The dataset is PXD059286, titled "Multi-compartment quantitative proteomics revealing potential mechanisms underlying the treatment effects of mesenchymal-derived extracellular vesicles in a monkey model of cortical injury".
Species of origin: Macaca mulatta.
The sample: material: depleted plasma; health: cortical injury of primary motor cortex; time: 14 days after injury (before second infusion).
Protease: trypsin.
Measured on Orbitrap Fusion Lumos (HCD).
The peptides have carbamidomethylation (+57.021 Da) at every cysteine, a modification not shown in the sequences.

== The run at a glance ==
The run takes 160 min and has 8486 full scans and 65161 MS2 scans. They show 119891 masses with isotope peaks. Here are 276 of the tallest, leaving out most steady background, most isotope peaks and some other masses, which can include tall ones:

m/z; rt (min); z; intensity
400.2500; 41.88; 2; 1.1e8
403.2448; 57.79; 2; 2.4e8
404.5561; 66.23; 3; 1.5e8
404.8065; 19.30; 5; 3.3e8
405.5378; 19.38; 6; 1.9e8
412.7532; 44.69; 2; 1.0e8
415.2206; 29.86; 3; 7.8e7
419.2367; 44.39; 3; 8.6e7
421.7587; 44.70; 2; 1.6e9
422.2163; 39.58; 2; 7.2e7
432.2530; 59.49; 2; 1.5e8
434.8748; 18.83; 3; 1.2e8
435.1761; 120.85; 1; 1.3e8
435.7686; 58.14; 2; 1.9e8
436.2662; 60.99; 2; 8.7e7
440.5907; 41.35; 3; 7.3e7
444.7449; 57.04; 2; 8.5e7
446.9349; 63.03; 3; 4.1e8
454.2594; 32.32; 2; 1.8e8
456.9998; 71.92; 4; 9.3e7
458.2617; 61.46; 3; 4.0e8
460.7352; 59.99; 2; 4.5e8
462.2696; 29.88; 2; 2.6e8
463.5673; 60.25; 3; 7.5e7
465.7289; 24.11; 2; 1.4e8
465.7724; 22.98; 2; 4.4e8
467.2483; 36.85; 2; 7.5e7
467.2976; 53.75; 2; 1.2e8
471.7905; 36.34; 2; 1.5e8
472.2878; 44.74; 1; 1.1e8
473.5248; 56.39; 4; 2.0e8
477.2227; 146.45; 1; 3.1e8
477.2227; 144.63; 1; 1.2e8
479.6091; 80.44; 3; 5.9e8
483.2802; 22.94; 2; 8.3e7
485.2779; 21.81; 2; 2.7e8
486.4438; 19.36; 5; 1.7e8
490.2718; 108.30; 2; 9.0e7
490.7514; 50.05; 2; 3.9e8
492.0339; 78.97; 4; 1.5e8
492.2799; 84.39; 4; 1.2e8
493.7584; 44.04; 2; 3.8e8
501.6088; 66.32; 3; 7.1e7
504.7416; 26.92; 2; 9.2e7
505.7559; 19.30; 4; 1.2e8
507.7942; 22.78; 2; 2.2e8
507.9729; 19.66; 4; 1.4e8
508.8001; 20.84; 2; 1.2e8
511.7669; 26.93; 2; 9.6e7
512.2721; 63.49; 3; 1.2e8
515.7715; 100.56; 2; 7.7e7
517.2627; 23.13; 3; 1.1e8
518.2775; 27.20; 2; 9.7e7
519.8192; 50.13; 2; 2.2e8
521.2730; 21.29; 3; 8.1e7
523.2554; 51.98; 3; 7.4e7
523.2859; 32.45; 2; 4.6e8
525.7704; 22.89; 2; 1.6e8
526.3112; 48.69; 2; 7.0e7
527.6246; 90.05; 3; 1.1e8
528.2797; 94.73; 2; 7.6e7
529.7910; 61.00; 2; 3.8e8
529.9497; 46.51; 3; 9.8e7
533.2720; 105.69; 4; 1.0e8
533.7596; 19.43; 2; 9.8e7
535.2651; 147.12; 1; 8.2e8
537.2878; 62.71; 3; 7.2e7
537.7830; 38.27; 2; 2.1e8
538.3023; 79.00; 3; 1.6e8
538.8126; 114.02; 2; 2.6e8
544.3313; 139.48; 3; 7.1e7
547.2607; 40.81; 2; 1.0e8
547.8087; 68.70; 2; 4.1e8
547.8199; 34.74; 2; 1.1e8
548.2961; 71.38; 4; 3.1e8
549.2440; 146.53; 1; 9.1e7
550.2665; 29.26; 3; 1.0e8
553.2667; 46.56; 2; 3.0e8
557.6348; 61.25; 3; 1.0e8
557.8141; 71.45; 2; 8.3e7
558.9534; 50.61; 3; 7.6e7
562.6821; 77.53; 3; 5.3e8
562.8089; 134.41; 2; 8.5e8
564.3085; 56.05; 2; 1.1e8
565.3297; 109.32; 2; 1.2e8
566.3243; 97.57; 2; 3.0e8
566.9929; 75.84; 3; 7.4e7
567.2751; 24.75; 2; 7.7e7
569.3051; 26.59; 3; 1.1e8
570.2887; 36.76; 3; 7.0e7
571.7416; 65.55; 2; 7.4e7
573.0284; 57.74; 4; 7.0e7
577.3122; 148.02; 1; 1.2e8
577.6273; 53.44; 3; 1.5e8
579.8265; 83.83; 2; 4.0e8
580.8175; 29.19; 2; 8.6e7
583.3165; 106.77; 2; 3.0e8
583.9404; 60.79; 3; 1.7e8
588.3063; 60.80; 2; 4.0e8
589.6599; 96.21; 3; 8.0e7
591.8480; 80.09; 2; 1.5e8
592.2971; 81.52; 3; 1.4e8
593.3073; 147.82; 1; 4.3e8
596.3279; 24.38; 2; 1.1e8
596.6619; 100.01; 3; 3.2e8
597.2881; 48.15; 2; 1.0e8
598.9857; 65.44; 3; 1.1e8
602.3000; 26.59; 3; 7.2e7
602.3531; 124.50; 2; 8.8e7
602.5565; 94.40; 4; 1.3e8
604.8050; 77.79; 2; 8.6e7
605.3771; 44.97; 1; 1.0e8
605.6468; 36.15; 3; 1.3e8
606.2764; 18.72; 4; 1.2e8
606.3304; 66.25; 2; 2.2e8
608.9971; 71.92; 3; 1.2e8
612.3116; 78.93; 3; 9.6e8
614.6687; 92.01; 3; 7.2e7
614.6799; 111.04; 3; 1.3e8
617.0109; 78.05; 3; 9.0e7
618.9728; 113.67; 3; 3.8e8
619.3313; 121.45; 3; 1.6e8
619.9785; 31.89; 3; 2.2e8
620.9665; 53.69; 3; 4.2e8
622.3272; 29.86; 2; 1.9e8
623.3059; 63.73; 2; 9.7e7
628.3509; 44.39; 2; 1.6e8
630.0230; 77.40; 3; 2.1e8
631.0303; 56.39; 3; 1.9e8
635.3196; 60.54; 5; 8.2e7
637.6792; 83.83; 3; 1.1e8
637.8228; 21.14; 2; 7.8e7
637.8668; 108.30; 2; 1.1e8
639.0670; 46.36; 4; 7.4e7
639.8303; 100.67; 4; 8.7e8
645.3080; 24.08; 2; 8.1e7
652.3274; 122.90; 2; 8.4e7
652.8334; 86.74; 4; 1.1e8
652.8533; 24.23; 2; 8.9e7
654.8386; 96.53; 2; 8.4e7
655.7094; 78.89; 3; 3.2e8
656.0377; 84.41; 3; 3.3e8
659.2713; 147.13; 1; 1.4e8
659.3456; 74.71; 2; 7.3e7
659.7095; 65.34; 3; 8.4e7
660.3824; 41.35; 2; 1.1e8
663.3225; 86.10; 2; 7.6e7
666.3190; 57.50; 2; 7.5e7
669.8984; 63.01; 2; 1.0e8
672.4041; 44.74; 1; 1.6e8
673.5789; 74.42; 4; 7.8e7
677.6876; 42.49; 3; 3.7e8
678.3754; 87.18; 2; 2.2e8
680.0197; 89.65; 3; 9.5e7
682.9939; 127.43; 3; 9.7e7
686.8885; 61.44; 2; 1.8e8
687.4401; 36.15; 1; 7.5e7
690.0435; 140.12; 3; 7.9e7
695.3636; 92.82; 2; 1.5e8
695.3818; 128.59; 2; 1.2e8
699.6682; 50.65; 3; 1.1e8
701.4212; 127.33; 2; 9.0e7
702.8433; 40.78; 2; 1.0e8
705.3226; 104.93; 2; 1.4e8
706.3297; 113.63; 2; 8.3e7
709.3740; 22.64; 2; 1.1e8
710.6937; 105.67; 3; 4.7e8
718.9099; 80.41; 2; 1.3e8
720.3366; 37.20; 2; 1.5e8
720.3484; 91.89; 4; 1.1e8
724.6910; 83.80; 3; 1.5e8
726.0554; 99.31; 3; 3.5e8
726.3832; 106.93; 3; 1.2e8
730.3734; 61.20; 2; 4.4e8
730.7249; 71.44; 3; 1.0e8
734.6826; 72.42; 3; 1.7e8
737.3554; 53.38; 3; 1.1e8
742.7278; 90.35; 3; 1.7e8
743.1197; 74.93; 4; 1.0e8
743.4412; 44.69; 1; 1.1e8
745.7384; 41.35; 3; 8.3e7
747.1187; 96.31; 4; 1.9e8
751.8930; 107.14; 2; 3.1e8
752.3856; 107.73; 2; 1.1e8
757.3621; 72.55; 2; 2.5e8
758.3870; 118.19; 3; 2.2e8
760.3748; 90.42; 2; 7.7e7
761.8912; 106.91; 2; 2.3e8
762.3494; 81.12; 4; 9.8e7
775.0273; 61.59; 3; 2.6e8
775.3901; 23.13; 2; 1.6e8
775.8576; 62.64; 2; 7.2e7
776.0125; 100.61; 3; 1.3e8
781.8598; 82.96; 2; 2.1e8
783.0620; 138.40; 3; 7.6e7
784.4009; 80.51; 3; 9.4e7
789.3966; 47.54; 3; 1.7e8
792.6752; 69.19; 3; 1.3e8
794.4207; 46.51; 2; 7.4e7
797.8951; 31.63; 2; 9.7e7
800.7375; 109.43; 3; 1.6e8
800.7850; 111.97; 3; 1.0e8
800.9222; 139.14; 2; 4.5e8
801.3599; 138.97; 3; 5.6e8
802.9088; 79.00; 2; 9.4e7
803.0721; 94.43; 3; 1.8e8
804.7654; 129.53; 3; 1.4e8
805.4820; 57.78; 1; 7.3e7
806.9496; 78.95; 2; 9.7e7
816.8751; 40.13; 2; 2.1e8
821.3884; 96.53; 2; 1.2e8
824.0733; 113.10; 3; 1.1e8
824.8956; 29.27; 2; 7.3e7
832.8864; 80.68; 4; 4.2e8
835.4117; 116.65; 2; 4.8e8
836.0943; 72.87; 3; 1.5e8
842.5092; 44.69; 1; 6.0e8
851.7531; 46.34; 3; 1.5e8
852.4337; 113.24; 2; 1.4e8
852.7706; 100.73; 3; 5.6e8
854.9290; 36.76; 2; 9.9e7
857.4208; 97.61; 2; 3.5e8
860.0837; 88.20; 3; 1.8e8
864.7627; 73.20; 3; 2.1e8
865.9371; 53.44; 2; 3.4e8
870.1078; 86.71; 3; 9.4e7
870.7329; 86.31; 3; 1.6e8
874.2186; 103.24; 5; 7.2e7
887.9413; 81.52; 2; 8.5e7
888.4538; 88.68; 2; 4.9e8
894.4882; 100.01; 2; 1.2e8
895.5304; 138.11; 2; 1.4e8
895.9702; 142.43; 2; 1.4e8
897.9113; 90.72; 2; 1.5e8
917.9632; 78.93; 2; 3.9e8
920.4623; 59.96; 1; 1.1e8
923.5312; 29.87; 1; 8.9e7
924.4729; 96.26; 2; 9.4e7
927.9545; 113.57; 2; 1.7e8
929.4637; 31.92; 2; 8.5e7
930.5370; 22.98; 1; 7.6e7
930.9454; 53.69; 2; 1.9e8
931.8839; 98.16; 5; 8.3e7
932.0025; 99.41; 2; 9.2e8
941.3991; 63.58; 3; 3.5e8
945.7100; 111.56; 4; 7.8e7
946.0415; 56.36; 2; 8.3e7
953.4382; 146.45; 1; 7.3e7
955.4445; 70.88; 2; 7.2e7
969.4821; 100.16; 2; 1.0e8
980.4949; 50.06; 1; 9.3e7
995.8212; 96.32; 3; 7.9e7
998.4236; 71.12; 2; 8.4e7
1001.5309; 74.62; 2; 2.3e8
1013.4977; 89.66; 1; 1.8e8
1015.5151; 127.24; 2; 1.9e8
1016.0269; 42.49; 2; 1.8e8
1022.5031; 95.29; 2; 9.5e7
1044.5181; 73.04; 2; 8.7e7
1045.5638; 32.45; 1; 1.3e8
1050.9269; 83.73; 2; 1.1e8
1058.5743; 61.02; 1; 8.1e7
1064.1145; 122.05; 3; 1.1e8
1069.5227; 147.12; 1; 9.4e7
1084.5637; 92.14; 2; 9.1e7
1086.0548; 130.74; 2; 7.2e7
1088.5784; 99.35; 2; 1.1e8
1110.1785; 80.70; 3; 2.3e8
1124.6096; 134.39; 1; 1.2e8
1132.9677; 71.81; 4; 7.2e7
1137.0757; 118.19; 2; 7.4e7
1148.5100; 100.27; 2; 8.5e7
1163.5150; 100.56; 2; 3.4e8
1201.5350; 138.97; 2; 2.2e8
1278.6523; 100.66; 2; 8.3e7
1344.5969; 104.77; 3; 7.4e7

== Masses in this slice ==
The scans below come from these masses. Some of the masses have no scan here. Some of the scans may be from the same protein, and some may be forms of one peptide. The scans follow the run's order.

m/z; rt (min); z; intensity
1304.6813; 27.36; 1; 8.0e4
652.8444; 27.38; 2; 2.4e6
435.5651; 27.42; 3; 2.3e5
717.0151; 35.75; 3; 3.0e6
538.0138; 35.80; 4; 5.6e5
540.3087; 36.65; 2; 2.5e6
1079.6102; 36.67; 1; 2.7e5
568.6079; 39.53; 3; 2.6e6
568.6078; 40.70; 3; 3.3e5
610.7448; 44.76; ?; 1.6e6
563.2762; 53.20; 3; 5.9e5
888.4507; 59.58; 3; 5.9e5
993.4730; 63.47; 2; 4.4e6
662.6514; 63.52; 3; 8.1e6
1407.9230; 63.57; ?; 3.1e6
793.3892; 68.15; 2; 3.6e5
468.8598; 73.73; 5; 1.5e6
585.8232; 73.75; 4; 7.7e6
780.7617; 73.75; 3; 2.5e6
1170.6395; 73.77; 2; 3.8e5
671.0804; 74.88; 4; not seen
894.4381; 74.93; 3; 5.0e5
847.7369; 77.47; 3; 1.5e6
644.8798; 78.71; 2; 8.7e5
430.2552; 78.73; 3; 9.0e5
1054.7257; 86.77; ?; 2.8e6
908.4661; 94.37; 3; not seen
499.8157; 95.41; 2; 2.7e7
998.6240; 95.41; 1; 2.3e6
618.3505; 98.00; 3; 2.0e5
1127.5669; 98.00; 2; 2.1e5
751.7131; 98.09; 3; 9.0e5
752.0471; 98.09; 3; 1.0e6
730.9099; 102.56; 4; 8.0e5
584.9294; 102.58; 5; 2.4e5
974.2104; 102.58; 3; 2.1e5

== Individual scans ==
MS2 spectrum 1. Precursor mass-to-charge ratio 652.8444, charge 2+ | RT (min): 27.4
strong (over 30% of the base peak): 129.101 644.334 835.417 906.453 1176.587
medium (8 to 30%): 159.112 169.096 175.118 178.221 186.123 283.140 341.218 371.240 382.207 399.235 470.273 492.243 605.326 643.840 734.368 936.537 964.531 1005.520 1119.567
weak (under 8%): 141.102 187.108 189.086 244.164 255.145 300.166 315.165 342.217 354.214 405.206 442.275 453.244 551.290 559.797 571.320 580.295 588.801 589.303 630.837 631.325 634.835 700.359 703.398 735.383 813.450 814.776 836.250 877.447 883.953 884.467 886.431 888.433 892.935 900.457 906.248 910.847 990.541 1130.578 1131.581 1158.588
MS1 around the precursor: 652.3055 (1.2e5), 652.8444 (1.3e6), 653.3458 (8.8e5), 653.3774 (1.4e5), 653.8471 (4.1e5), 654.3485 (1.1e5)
Fragment assignments:
- 169.096: b2-NH3
- 175.118: y1
- 186.123: b2
- 189.086: int ST
- 283.140: b3-NH3
- 300.166: b3
- 371.240: a4
- 382.207: b4-NH3
- 399.235: b4
- 405.206: y3
- 442.275: a5
- 453.244: b5-NH3
- 470.273: b5
- 492.243: y4
- 571.320: b6
- 588.801: y11 2+
- 589.303: y11 2+ M+1
- 605.326: y5
- 643.840: p-H2O 2+
- 644.334: p-NH3 2+
- 700.359: b7
- 734.368: y6
- 813.450: b8
- 835.417: y7
- 888.433: y8-H2O
- 906.453: y8
- 1005.520: y9
- 1119.567: y10
- 1130.578: b11
- 1158.588: y11-H2O
- 1176.587: y11
Best candidate: KGNVATEISTER 99%
Protein: Apolipoprotein B-100 (APOB, F7CEU1)

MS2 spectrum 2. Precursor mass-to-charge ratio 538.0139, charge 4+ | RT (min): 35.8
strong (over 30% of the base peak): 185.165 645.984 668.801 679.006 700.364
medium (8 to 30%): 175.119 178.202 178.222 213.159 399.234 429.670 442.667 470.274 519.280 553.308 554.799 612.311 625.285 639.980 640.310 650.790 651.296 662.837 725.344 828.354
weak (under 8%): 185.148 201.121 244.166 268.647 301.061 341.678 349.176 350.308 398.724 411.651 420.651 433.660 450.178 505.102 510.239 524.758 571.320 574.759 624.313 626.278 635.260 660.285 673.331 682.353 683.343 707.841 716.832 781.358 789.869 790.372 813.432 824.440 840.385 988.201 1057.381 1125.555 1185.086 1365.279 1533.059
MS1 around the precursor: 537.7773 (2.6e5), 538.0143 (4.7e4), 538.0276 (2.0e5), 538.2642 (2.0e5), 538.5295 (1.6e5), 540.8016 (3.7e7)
Against scan 1, this peptide measures about 844.35 Da heavier. Shared peaks include scan 1's b4, b5, b6, b7 and y1.
Fragment assignments:
- 175.119: y1
- 341.678: b7-H2O 2+
- 399.234: b4
- 450.178: y3
- 470.274: b5
- 510.239: y8 2+
- 553.308: b6-H2O
- 571.320: b6
- 574.759: y9 2+
- 625.285: y10 2+
- 635.260: y5
- 660.285: y11-NH3 2+
- 668.801: y11 2+
- 682.353: b7-H2O
- 683.343: b7-NH3
- 700.364: b7
- 716.832: y12-NH3 2+
- 725.344: y12 2+
- 781.358: y13-NH3 2+
- 789.869: y13 2+
- 790.372: y13 2+ M+1
- 840.385: y14 2+
Best candidate: KGNVATEISTERDLGQCDR 99%
Protein: Apolipoprotein B-100 (APOB, F7CEU1)

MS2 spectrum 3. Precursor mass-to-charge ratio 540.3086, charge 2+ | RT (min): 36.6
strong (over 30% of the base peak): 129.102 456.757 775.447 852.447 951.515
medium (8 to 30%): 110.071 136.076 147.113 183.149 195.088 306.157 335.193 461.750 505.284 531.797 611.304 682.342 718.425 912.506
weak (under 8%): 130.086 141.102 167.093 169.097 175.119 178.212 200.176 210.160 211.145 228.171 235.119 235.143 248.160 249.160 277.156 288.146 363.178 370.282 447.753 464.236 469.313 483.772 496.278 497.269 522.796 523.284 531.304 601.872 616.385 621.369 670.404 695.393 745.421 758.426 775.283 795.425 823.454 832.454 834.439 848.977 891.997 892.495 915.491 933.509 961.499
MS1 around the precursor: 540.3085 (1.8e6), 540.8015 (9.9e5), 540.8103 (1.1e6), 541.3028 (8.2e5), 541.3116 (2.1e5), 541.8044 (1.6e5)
Fragment assignments:
- 129.102: y1-H2O
- 130.086: y1-NH3
- 147.113: y1
- 200.176: a2
- 210.160: b2-H2O
- 211.145: b2-NH3
- 228.171: b2
- 248.160: y2
- 306.157: y5 2+
- 335.193: y3
- 464.236: y4
- 469.313: b5
- 531.304: p-H2O 2+
- 531.797: p-NH3 2+
- 611.304: y5
- 616.385: b6
- 682.342: y6
- 745.421: b7
- 795.425: y7
- 832.454: b8
- 834.439: y8-H2O
- 852.447: y8
- 915.491: b9-H2O
- 933.509: b9
- 951.515: y9
Best candidate: KVGLAFESTK 99%
Protein: Apolipoprotein B-100 (APOB, F7CEU1)

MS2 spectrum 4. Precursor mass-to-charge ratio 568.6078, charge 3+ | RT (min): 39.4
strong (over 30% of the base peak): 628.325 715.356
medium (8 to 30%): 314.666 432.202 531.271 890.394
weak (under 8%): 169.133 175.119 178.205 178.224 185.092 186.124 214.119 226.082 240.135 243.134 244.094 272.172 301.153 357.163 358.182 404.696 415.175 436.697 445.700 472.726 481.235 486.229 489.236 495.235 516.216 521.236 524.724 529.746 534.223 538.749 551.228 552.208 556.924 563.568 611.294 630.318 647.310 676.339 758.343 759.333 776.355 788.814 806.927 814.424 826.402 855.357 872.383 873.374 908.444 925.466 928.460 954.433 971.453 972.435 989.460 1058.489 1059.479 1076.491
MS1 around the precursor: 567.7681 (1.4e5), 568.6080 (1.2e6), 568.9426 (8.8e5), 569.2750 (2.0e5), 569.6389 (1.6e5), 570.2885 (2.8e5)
Fragment assignments:
- 175.119: y1
- 185.092: b3-H2O 2+
- 186.124: int NV-CO
- 214.119: int NV
- 226.082: int EN-H2O
- 240.135: b2-H2O
- 243.134: int LE
- 244.094: int EN
- 272.172: y2
- 301.153: int NVS
- 314.666: y5 2+
- 358.182: y6 2+
- 415.175: y3-NH3
- 432.202: y3
- 436.697: b7-H2O 2+
- 445.700: b7 2+
- 486.229: b8-H2O 2+
- 495.235: b8 2+
- 516.216: b4-H2O
- 529.746: b9-H2O 2+
- 531.271: y4
- 534.223: b4
- 538.749: b9 2+
- 611.294: y5-NH3
- 628.325: y5
- 647.310: b5
- 715.356: y6
- 758.343: b6-H2O
- 776.355: b6
- 814.424: y7
- 872.383: b7-H2O
- 873.374: b7-NH3
- 890.394: b7
- 925.466: b8-CH4SO
- 928.460: y8
- 971.453: b8-H2O
- 972.435: b8-NH3
- 989.460: b8
- 1058.489: b9-H2O
- 1076.491: b9
Best candidate: EKEM[Oxidation]LENVSPVCPR 99%
Protein: Apolipoprotein B-100 (APOB, F7CEU1)

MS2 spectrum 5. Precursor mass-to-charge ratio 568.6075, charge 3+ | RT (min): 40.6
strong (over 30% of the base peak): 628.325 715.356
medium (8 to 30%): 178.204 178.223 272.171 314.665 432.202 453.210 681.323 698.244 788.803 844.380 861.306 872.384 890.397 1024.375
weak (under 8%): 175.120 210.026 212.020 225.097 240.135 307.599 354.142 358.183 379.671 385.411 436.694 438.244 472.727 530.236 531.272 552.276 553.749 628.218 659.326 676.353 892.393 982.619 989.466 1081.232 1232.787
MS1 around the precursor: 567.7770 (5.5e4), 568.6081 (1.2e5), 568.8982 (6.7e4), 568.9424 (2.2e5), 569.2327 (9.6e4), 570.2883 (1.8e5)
The same precursor as scan 4. Shared peaks include that scan's y1, y2, y3, y4, y5, y5 2+, y6 and y6 2+.
Fragment assignments:
- 175.120: y1
- 240.135: b2-H2O
- 272.171: y2
- 314.665: y5 2+
- 358.183: y6 2+
- 379.671: b6-H2O 2+
- 432.202: y3
- 436.694: b7-H2O 2+
- 530.236: b9-NH3 2+
- 531.272: y4
- 628.325: y5
- 659.326: y11 2+
- 715.356: y6
- 872.384: b7-H2O
- 890.397: b7
- 989.466: b8
Best candidate: EKEM[Oxidation]LENVSPVCPR 99%
Protein: Apolipoprotein B-100 (APOB, F7CEU1)

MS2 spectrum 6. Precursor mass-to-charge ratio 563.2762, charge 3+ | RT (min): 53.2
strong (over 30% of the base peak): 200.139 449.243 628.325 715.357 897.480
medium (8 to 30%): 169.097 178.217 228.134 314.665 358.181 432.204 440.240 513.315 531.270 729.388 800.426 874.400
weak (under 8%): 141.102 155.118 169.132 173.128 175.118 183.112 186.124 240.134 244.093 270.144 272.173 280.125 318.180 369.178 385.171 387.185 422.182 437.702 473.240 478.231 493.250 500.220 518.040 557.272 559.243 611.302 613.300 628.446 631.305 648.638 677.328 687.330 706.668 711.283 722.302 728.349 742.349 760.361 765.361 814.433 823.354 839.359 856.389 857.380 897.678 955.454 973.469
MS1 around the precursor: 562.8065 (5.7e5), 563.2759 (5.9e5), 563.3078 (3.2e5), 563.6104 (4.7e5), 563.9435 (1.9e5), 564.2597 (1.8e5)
Against scan 5, this peptide measures about 15.99 Da lighter. The peaks in common include that scan's y1, y2, y3, y4, y5, y5 2+, y6 and y6 2+. Moved by the same mass: that scan's b7 to 874.400, b8 to 973.469.
Fragment assignments:
- 175.118: y1
- 240.134: b2-H2O
- 244.093: int EN
- 272.173: y2
- 314.665: y5 2+
- 358.181: y6 2+
- 369.178: b3-H2O
- 387.185: b3
- 432.204: y3
- 437.702: b7 2+
- 478.231: b8-H2O 2+
- 500.220: b4-H2O
- 531.270: y4
- 557.272: p-H2O 3+
- 611.302: y5-NH3
- 613.300: b5-H2O
- 628.325: y5
- 631.305: b5
- 715.357: y6
- 742.349: b6-H2O
- 760.361: b6
- 814.433: y7
- 856.389: b7-H2O
- 857.380: b7-NH3
- 874.400: b7
- 955.454: b8-H2O
- 973.469: b8
Best candidate: EKEMLENVSPVCPR 99%
Protein: Apolipoprotein B-100 (APOB, F7CEU1)

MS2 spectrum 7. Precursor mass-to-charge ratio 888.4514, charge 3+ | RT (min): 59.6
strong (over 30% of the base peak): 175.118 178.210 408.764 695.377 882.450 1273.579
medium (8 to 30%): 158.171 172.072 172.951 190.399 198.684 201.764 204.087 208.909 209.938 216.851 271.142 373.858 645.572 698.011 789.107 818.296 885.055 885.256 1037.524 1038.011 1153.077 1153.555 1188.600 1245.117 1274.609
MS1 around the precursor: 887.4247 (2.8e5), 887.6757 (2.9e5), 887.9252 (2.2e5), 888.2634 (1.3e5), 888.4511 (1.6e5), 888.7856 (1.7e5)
Fragment assignments:
- 172.072: b2
- 175.118: y1
- 271.142: b3
- 408.764: y6 2+
- 695.377: y11 2+
- 882.450: p-NH3 3+
- 1037.524: y17-NH3 2+
- 1273.579: b12
Best candidate: GNVATEISTERDLGQCDRFKPIR with an M+1 precursor 60%; something else 40%
Protein: Apolipoprotein B-100 (APOB, F7CEU1), if the peptide is right

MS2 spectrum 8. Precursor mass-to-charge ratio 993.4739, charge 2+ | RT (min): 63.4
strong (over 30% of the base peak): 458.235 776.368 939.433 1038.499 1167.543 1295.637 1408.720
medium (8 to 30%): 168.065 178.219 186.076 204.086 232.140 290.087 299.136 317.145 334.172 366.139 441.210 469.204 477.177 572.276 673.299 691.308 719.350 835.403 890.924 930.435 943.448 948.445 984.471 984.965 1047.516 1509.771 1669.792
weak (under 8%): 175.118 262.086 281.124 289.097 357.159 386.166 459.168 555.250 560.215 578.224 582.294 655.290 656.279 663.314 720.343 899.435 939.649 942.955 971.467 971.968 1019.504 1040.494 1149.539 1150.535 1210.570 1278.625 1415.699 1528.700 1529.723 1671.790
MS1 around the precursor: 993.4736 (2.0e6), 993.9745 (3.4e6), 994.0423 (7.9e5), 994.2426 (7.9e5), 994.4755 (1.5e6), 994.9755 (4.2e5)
Fragment assignments:
- 175.118: y1
- 232.140: y2
- 262.086: int CT
- 289.097: int QC
- 299.136: b3-H2O
- 317.145: b3
- 441.210: y4-NH3
- 458.235: y4
- 459.168: b4-H2O
- 477.177: b4
- 555.250: y5-NH3
- 560.215: b5-H2O
- 572.276: y5
- 578.224: b5
- 663.314: a6
- 673.299: b6-H2O
- 691.308: b6
- 719.350: y6
- 776.368: y7
- 835.403: y14 2+
- 890.924: y15-NH3 2+
- 899.435: y15 2+
- 930.435: b8-H2O
- 939.433: y8
- 942.955: y16 2+
- 948.445: b8
- 984.471: p-H2O 2+
- 984.965: p-NH3 2+
- 1038.499: y9
- 1047.516: b9
- 1149.539: y10-H2O
- 1150.535: y10-H2O M+1
- 1167.543: y10
- 1210.570: b10
- 1295.637: y11
- 1408.720: y12
- 1509.771: y13
- 1528.700: b13
- 1669.792: y14
Best candidate: TSQCTLKEVYGFNPEGR 99%
Protein: Apolipoprotein B-100 (APOB, F7CEU1)

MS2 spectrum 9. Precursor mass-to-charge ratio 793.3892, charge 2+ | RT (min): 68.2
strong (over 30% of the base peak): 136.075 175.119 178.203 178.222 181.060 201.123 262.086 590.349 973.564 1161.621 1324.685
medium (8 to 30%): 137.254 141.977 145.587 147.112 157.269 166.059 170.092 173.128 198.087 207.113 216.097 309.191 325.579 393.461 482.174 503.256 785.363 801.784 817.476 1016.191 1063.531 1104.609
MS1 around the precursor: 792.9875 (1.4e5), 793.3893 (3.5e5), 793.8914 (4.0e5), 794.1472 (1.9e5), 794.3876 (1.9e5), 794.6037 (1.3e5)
Fragment assignments:
- 136.075: immonium Y
- 147.112: y1
- 173.128: int VT-CO
- 198.087: b2-CH4SO
- 201.123: int VT
- 262.086: b2
- 482.174: b4
- 590.349: y5
- 817.476: y7
- 973.564: y9
- 1104.609: y10
- 1161.621: y11
- 1324.685: y12
Best candidate: NM[Oxidation]YGMGVQVTQTLK 99%
Protein: Apolipoprotein B-100 (APOB, F7CEU1)

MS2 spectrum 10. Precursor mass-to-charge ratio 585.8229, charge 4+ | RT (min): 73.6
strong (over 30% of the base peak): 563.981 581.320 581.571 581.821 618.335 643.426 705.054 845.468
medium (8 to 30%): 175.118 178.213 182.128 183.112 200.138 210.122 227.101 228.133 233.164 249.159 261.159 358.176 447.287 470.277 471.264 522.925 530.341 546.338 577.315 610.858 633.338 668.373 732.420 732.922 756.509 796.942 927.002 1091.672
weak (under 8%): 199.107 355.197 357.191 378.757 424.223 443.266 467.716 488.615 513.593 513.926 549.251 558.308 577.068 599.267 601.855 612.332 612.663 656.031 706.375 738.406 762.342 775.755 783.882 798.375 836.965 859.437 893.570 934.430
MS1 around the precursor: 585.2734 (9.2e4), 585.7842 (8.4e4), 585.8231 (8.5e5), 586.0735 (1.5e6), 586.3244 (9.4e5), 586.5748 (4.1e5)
Fragment assignments:
- 175.118: y1
- 199.107: int PT
- 200.138: a2
- 210.122: b2-H2O
- 227.101: int PE
- 228.133: b2
- 233.164: int FL-CO
- 261.159: int FL
- 355.197: int PEK
- 357.191: b3-H2O
- 358.176: b3-NH3
- 378.757: y6 2+
- 424.223: int FLY
- 447.287: y7 2+
- 470.277: b4-H2O
- 471.264: b4-NH3
- 488.615: y12 3+
- 530.341: y4
- 546.338: y9 2+
- 563.981: y14 3+
- 581.320: p-H2O 4+
- 581.571: p-NH3 4+
- 581.821: p-NH3 4+ M+1
- 599.267: int PEKDE
- 601.855: y10-H2O 2+
- 610.858: y10 2+
- 618.335: y15 3+
- 633.338: b5-H2O
- 643.426: y5
- 656.031: y16 3+
- 668.373: y11 2+
- 705.054: y17 3+
- 732.420: y12 2+
- 732.922: y12 2+ M+1
- 756.509: y6
- 783.882: b13-H2O 2+
- 796.942: y13 2+
- 845.468: y14 2+
- 859.437: b7-H2O
- 893.570: y7
- 927.002: y15 2+
- 1091.672: y9
Best candidate: QVFLYPEKDEPTHILNIKR 99%
Protein: Apolipoprotein B-100 (APOB, F7CEU1)

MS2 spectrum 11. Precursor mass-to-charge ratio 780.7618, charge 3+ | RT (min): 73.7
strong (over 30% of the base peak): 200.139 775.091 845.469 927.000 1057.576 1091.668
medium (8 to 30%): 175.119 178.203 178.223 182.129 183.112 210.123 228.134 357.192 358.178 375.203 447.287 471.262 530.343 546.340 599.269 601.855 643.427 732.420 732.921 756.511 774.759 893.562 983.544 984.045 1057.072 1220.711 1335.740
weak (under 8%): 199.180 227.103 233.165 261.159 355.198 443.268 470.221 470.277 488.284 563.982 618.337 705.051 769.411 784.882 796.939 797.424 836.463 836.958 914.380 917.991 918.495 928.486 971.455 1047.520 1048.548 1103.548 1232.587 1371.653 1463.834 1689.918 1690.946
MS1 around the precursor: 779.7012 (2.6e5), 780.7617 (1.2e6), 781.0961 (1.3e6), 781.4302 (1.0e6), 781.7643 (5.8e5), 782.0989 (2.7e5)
The same neutral mass as scan 10, in a different charge state and at about the same time. Recurring here: that scan's y7 2+, y9, y9 2+, y12 2+, y13 2+, y14 2+, y15 2+ and y17 3+.
Fragment assignments:
- 175.119: y1
- 200.139: a2
- 210.123: b2-H2O
- 227.103: int PE
- 228.134: b2
- 233.165: int FL-CO
- 261.159: int FL
- 355.198: int PEK
- 357.192: b3-H2O
- 358.178: b3-NH3
- 375.203: b3
- 447.287: y7 2+
- 470.277: b4-H2O
- 471.262: b4-NH3
- 488.284: b4
- 530.343: y4
- 546.340: y9 2+
- 599.269: int PEKDE
- 601.855: y10-H2O 2+
- 643.427: y5
- 705.051: y17 3+
- 732.420: y12 2+
- 732.921: y12 2+ M+1
- 756.511: y6
- 774.759: p-H2O 3+
- 775.091: p-NH3 3+
- 796.939: y13 2+
- 836.463: y14-H2O 2+
- 836.958: y14-NH3 2+
- 845.469: y14 2+
- 893.562: y7
- 917.991: y15-H2O 2+
- 918.495: y15-NH3 2+
- 927.000: y15 2+
- 983.544: y16 2+
- 984.045: y16 2+ M+1
- 1057.072: y17 2+
- 1057.576: y17 2+ M+1
- 1091.668: y9
- 1103.548: b9-NH3
- 1220.711: y10
- 1232.587: b10-NH3
- 1335.740: y11
- 1463.834: y12
- 1689.918: y14
Best candidate: QVFLYPEKDEPTHILNIKR 99%
Protein: Apolipoprotein B-100 (APOB, F7CEU1)

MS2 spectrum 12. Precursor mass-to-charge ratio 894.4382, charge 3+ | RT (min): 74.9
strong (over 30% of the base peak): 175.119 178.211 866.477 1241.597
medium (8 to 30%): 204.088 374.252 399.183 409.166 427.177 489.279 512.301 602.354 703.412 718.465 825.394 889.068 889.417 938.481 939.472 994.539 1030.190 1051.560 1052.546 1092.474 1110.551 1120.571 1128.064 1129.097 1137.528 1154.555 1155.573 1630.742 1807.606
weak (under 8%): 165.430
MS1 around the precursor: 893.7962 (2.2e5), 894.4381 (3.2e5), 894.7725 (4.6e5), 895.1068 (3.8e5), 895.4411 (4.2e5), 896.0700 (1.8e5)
Fragment assignments:
- 175.119: y1
- 374.252: y3
- 399.183: a4
- 409.166: b4-H2O
- 427.177: b4
- 489.279: y4
- 602.354: y5
- 703.412: y6
- 825.394: b8
- 866.477: y7
- 938.481: b9
- 994.539: y8
- 1051.560: b10
- 1120.571: b11-H2O
- 1128.064: y20 2+
- 1137.528: y9-NH3
- 1154.555: y9
- 1241.597: y10
- 1630.742: y14
Best candidate: GMTHPLSTLISSSQSCQYTLDAKR 99%
Protein: Apolipoprotein B-100 (APOB, F7CEU1)

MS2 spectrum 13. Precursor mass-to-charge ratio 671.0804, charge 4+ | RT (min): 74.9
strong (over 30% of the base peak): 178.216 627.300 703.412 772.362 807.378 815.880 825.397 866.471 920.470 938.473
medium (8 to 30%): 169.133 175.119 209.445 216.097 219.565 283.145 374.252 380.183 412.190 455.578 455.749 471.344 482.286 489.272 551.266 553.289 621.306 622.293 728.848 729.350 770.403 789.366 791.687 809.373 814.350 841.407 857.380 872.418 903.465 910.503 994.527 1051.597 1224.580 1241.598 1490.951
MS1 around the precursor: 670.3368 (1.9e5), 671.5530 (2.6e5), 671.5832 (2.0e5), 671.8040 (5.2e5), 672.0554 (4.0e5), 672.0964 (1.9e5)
The same neutral mass as scan 12, at another charge and at about the same time. The peaks in common include scan 12's b9, y1, y3, y4, y6, y7, y8 and y10.
Fragment assignments:
- 175.119: y1
- 216.097: int SQ
- 374.252: y3
- 489.272: y4
- 621.306: y10 2+
- 703.412: y6
- 728.848: y12 2+
- 729.350: y12 2+ M+1
- 772.362: y13 2+
- 807.378: b8-H2O
- 815.880: y14 2+
- 825.397: b8
- 866.471: y7
- 872.418: y15 2+
- 920.470: b9-H2O
- 938.473: b9
- 994.527: y8
- 1224.580: y10-NH3
- 1241.598: y10
Best candidate: GMTHPLSTLISSSQSCQYTLDAKR 99%
Protein: Apolipoprotein B-100 (APOB, F7CEU1)

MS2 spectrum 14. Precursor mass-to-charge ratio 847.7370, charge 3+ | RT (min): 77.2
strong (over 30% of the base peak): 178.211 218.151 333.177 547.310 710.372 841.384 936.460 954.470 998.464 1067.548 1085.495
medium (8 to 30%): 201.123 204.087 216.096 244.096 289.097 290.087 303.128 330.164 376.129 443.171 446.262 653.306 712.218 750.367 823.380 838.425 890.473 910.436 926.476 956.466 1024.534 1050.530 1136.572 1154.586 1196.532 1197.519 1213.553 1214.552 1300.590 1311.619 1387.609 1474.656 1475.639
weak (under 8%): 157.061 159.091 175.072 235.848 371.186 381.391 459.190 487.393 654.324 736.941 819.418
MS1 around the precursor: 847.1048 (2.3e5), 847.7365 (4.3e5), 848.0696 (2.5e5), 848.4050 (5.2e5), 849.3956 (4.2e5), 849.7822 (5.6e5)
Fragment assignments:
- 157.061: int SS-H2O
- 175.072: int SS
- 201.123: y2-NH3
- 216.096: int SQ
- 218.151: y2
- 289.097: int CQ
- 303.128: int SSQ
- 330.164: int TLD
- 333.177: y3
- 376.129: int QSC
- 443.171: b4
- 446.262: y4
- 547.310: y5
- 653.306: b6
- 710.372: y6
- 823.380: b8-H2O
- 838.425: y7
- 841.384: b8
- 890.473: b9-CH4SO
- 926.476: a9
- 936.460: b9-H2O
- 954.470: b9
- 998.464: y8
- 1067.548: b10
- 1085.495: y9
- 1136.572: b11-H2O
- 1154.586: b11
- 1196.532: y10-NH3
- 1213.553: y10
- 1214.552: y10 M+1
- 1300.590: y11
- 1387.609: y12
- 1474.656: y13
Best candidate: GM[Oxidation]THPLSTLISSSQSCQYTLDAK 99%
Protein: Apolipoprotein B-100 (APOB, F7CEU1)

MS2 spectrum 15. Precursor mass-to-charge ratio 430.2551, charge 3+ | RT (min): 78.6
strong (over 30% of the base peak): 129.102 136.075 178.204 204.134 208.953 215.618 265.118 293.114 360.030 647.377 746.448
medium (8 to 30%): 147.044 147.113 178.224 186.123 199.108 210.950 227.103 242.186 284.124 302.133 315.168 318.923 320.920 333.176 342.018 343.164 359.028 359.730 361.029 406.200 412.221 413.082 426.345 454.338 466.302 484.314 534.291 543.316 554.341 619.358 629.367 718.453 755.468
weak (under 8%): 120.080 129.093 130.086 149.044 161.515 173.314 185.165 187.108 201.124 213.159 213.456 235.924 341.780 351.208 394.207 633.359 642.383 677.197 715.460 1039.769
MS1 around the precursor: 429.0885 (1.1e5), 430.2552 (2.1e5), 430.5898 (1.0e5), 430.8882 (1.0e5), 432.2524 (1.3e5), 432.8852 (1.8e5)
Fragment assignments:
- 129.102: y1-H2O
- 130.086: y1-NH3
- 136.075: immonium Y
- 147.113: y1
- 185.165: int LV-CO
- 186.123: y2-H2O
- 187.108: y2-NH3
- 199.108: int PE-CO
- 204.134: y2
- 213.159: int LV
- 215.618: y4 2+
- 227.103: int PE
- 242.186: int LK
- 265.118: a2
- 284.124: int PEG
- 293.114: b2
- 315.168: y3-H2O
- 333.176: y3
- 406.200: b3
- 412.221: y4-H2O
- 454.338: int LKLV
- 484.314: int ELKL
- 534.291: b4
- 543.316: y5
- 554.341: y10-H2O 2+
- 629.367: b5-H2O
- 642.383: y6
- 647.377: b5
- 718.453: a6
- 746.448: b6
- 755.468: y7
Best candidate: YELKLVIPEGK 99%
Protein: Apolipoprotein B-100 (APOB, F7CEU1)

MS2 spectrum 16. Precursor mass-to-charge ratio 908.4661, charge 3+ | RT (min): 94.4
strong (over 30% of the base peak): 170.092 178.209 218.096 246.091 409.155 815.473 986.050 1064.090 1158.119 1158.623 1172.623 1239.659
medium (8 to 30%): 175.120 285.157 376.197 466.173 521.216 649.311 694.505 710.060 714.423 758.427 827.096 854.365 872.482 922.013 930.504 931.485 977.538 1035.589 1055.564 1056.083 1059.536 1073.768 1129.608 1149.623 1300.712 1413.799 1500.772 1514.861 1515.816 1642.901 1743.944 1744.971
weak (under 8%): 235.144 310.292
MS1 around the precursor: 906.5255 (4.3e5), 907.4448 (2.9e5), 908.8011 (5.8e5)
Fragment assignments:
- 175.120: y1
- 218.096: a2
- 246.091: b2
- 285.157: int GVQ
- 376.197: y3
- 409.155: b3
- 466.173: b4
- 714.423: y6
- 815.473: y7
- 872.482: y15 2+
- 922.013: y16 2+
- 930.504: y8
- 977.538: y17-NH3 2+
- 986.050: y17 2+
- 1035.589: y18 2+
- 1055.564: y19-NH3 2+
- 1059.536: y9
- 1064.090: y19 2+
- 1129.608: y20 2+
- 1149.623: y21-NH3 2+
- 1158.119: y21 2+
- 1158.623: y21 2+ M+1
- 1172.623: y10
- 1239.659: y22 2+
- 1300.712: y11
- 1413.799: y12
- 1514.861: y13
- 1642.901: y14
- 1743.944: y15
Best candidate: NMYGMGVQVTQTLKLEDTPKINSR 99%
Protein: Apolipoprotein B-100 (APOB, F7CEU1)

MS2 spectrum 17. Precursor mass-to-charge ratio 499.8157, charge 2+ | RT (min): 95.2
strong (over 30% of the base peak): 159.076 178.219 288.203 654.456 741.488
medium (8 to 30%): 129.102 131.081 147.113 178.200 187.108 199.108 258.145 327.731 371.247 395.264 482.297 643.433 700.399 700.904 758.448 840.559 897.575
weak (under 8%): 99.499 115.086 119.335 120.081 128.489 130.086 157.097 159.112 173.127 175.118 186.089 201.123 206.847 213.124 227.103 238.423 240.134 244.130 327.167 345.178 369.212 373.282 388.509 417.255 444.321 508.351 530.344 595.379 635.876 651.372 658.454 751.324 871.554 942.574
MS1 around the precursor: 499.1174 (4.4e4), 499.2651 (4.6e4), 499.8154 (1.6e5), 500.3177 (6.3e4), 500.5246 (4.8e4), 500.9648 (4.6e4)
Fragment assignments:
- 129.102: y1-H2O
- 130.086: y1-NH3
- 131.081: a2
- 147.113: y1
- 157.097: int GV
- 159.076: b2
- 159.112: int VS-CO
- 187.108: int VS
- 240.134: b3-H2O
- 244.130: int GVS
- 258.145: b3
- 327.167: b4-H2O
- 327.731: y6 2+
- 345.178: b4
- 369.212: int SPLA
- 371.247: y7 2+
- 373.282: y3
- 395.264: int PLAL
- 444.321: y4
- 508.351: int PLALI
- 654.456: y6
- 741.488: y7
- 840.559: y8
- 897.575: y9
Best candidate: TGVSPLALIK 99%
Protein: Apolipoprotein B-100 (APOB, F7CEU1)

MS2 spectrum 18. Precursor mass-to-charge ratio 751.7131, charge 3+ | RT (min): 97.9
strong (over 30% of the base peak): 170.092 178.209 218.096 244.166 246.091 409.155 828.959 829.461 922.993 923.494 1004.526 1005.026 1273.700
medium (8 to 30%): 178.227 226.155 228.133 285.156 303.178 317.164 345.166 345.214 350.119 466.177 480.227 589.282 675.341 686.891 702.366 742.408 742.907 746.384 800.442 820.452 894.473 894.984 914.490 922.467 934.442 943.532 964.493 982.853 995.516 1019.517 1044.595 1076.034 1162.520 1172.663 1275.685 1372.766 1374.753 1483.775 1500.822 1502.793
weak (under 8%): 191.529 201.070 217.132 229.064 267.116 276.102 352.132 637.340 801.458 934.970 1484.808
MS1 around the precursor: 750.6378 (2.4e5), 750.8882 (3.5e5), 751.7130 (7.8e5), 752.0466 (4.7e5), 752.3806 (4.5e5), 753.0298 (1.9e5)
Against scan 16, the neutral mass is about 470.26 Da lighter. Recurring here: that scan's b2, b3 and b4. Shifted by that mass: scan 16's y6 to 244.166 (y2 here), y7 to 345.214 (y3 here), y9 to 589.282 (y5 here), y10 to 702.366 (y6 here), y13 to 1044.595 (y9 here).
Fragment assignments:
- 218.096: a2
- 226.155: y2-H2O
- 228.133: int VQ
- 229.064: b2-NH3
- 244.166: y2
- 246.091: b2
- 285.156: int GVQ
- 345.214: y3
- 352.132: int MYG
- 409.155: b3
- 466.177: b4
- 589.282: y5
- 686.891: y12 2+
- 702.366: y6
- 742.408: y13-NH3 2+
- 742.907: y13-NH3 2+ M+1
- 800.442: y14 2+
- 820.452: y15-NH3 2+
- 828.959: y15 2+
- 829.461: y15 2+ M+1
- 894.473: y16 2+
- 914.490: y17-NH3 2+
- 922.993: y17 2+
- 923.494: y17 2+ M+1
- 995.516: y18-H2O 2+
- 1004.526: y18 2+
- 1005.026: y18 2+ M+1
- 1044.595: y9
- 1172.663: y10
- 1273.700: y11
- 1372.766: y12
- 1500.822: y13
Best candidate: NMYGMGVQVTQTLKLEDTPK 99%
Protein: Apolipoprotein B-100 (APOB, F7CEU1)
Likely co-fragmented peptide: SMGITTLFDKNGNMAGISDQR [z=3] - b3 276.102, y2 303.178, y6 675.341, y7 746.384, y11 1162.520

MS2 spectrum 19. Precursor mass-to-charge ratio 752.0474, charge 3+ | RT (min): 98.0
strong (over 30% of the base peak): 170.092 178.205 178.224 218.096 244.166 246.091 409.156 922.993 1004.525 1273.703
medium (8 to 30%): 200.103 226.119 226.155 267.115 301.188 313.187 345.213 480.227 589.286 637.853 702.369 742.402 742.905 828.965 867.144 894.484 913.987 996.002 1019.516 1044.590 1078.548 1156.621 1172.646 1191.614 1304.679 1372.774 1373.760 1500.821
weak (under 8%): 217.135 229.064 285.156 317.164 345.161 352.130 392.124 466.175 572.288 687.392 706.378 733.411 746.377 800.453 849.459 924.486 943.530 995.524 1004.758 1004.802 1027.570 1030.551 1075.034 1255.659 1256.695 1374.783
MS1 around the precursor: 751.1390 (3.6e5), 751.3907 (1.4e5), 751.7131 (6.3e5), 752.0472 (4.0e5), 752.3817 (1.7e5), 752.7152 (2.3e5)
Fragment assignments:
- 218.096: a2
- 226.155: y2-H2O
- 229.064: b2-NH3
- 244.166: y2
- 246.091: b2
- 285.156: int GVQ
- 345.161: int GMGV
- 345.213: y3
- 392.124: b3-NH3
- 409.156: b3
- 466.175: b4
- 589.286: y5
- 702.369: y6
- 742.402: y13-NH3 2+
- 742.905: y13-NH3 2+ M+1
- 800.453: y14 2+
- 828.965: y15 2+
- 894.484: y16 2+
- 913.987: y17-H2O 2+
- 922.993: y17 2+
- 995.524: y18-H2O 2+
- 996.002: y18-NH3 2+
- 1004.525: y18 2+
- 1027.570: y9-NH3
- 1044.590: y9
- 1172.646: y10
- 1273.703: y11
- 1372.774: y12
- 1500.821: y13
Best candidate: NMYGMGVQVTQTLKLEDTPK with an M+1 precursor 99%
Protein: Apolipoprotein B-100 (APOB, F7CEU1)

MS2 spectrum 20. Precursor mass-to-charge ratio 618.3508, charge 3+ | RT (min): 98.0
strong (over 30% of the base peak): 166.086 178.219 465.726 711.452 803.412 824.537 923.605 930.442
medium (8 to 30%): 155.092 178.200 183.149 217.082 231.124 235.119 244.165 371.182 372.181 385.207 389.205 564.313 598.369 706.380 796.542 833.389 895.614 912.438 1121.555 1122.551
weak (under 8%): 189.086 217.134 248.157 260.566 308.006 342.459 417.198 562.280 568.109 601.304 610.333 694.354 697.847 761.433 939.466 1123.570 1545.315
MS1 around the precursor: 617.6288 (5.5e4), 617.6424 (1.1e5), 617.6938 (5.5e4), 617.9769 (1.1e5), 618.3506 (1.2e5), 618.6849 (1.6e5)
Fragment assignments:
- 417.198: y7 2+
- 465.726: y8 2+
- 598.369: b6
- 711.452: b7
- 796.542: a8
- 824.537: b8
- 833.389: y7
- 895.614: a9
- 912.438: y8-H2O
- 923.605: b9
- 930.442: y8
Best candidate: RGIISALLVPPETEETK 90%
Protein: Apolipoprotein B-100 (APOB, F7CEU1)

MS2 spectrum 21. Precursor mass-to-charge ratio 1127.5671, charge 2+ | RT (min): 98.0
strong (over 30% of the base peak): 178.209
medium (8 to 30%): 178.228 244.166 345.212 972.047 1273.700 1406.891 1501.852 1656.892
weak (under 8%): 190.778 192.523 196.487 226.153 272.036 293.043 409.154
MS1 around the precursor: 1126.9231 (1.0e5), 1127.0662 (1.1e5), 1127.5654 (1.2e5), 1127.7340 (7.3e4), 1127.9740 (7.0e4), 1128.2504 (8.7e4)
Fragment assignments:
- 226.153: y2-H2O
- 244.166: y2
- 345.212: y3
- 409.154: b3
- 1273.700: y11
Best candidate: NMYGMGVQVTQTLKLEDTPK with an M+1 precursor 90%
Protein: Apolipoprotein B-100 (APOB, F7CEU1)

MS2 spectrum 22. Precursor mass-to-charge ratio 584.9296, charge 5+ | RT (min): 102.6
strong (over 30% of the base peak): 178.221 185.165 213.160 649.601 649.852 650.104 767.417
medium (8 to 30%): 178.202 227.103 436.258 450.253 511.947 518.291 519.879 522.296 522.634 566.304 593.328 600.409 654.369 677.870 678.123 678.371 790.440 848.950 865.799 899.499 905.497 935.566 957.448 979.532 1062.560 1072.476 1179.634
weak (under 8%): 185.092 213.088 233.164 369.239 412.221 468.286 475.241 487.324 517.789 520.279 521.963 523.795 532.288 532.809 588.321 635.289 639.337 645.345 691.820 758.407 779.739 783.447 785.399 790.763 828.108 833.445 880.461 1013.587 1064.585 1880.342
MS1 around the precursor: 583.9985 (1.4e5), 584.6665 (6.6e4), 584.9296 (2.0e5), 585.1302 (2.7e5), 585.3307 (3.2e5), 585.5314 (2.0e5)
Fragment assignments:
- 185.165: a2
- 213.160: b2
- 412.221: int PEGK
- 468.286: y8 2+
- 487.324: y4
- 511.947: y13 3+
- 519.879: y22 5+
- 532.809: y9 2+
- 566.304: y14 3+
- 600.409: y5
- 654.369: y11 2+
- 758.407: y13-H2O 2+
- 767.417: y13 2+
- 790.440: y20 3+
- 833.445: y21 3+
- 848.950: y14 2+
- 865.799: y22 3+
- 905.497: y15 2+
- 935.566: y8
- 1179.634: y10
Best candidate: LVIPEGKQVFLYPEKDEPTHILNIK 99%
Protein: Apolipoprotein B-100 (APOB, F7CEU1)

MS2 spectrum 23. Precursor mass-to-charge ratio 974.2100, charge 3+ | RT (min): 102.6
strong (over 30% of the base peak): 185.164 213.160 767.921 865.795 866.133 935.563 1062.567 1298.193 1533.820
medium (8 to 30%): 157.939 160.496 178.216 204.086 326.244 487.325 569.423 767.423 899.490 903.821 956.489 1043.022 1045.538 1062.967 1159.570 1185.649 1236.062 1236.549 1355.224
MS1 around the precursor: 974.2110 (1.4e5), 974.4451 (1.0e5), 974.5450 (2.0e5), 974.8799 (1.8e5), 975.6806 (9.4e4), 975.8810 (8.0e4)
The same neutral mass as scan 22, in a different charge state and at about the same time. Recurring here: that scan's b2, y4, y8, y13 2+ and y22 3+.
Fragment assignments:
- 185.164: a2
- 213.160: b2
- 326.244: b3
- 487.325: y4
- 767.423: y13 2+
- 767.921: y13 2+ M+1
- 865.795: y22 3+
- 866.133: y22 3+ M+1
- 935.563: y8
- 1298.193: y22 2+
- 1533.820: y13
Best candidate: LVIPEGKQVFLYPEKDEPTHILNIK 60%; something else 40%
Protein: Apolipoprotein B-100 (APOB, F7CEU1), if the peptide is right

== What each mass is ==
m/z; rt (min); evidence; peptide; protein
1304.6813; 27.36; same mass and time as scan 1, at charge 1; KGNVATEISTER; APOB
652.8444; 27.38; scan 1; KGNVATEISTER; APOB
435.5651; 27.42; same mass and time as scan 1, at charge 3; KGNVATEISTER; APOB
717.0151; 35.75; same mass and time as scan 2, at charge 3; KGNVATEISTERDLGQCDR; APOB
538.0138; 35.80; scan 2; KGNVATEISTERDLGQCDR; APOB
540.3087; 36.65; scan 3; KVGLAFESTK; APOB
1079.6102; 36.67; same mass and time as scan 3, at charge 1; KVGLAFESTK; APOB
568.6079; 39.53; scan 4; EKEM[Oxidation]LENVSPVCPR; APOB
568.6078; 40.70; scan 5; EKEM[Oxidation]LENVSPVCPR; APOB
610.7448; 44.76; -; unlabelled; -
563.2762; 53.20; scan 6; EKEMLENVSPVCPR; APOB
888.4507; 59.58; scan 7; GNVATEISTERDLGQCDRFKPIR with an M+1 precursor (uncertain); APOB, if the peptide is right
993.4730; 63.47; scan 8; TSQCTLKEVYGFNPEGR; APOB
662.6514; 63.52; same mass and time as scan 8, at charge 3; TSQCTLKEVYGFNPEGR; APOB
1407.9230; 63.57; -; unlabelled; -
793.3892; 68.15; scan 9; NM[Oxidation]YGMGVQVTQTLK; APOB
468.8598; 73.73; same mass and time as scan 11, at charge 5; QVFLYPEKDEPTHILNIKR; APOB
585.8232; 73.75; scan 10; QVFLYPEKDEPTHILNIKR; APOB
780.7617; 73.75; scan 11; QVFLYPEKDEPTHILNIKR; APOB
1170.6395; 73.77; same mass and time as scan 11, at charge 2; QVFLYPEKDEPTHILNIKR; APOB
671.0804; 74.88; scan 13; GMTHPLSTLISSSQSCQYTLDAKR; APOB
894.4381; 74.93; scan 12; GMTHPLSTLISSSQSCQYTLDAKR; APOB
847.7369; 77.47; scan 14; GM[Oxidation]THPLSTLISSSQSCQYTLDAK; APOB
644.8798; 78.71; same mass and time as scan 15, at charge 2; YELKLVIPEGK; APOB
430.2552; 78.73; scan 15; YELKLVIPEGK; APOB
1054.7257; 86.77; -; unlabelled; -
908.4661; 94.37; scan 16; NMYGMGVQVTQTLKLEDTPKINSR; APOB
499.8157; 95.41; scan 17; TGVSPLALIK; APOB
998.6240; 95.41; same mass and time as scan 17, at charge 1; TGVSPLALIK; APOB
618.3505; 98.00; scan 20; RGIISALLVPPETEETK; APOB
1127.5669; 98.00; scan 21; NMYGMGVQVTQTLKLEDTPK with an M+1 precursor; APOB
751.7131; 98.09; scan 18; NMYGMGVQVTQTLKLEDTPK; APOB
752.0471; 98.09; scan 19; NMYGMGVQVTQTLKLEDTPK with an M+1 precursor; APOB
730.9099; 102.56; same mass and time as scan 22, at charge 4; LVIPEGKQVFLYPEKDEPTHILNIK; APOB
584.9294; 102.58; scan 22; LVIPEGKQVFLYPEKDEPTHILNIK; APOB
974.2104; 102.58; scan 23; LVIPEGKQVFLYPEKDEPTHILNIK (uncertain); APOB, if the peptide is right

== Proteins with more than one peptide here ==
- Scans 1, 2, 3, 4, 5, 6, 8, 9, 10, 11, 12, 13, 14, 15, 16, 17, 18, 19, 20, 21 and 22: 15 peptides of Apolipoprotein B-100 (APOB, F7CEU1). These scans cover residues 24-37, 90-106, 125-170, 192-210, 216-249, 270-293 and 301-310 of its 4555 residues. Scans 7 and 23 may belong here too.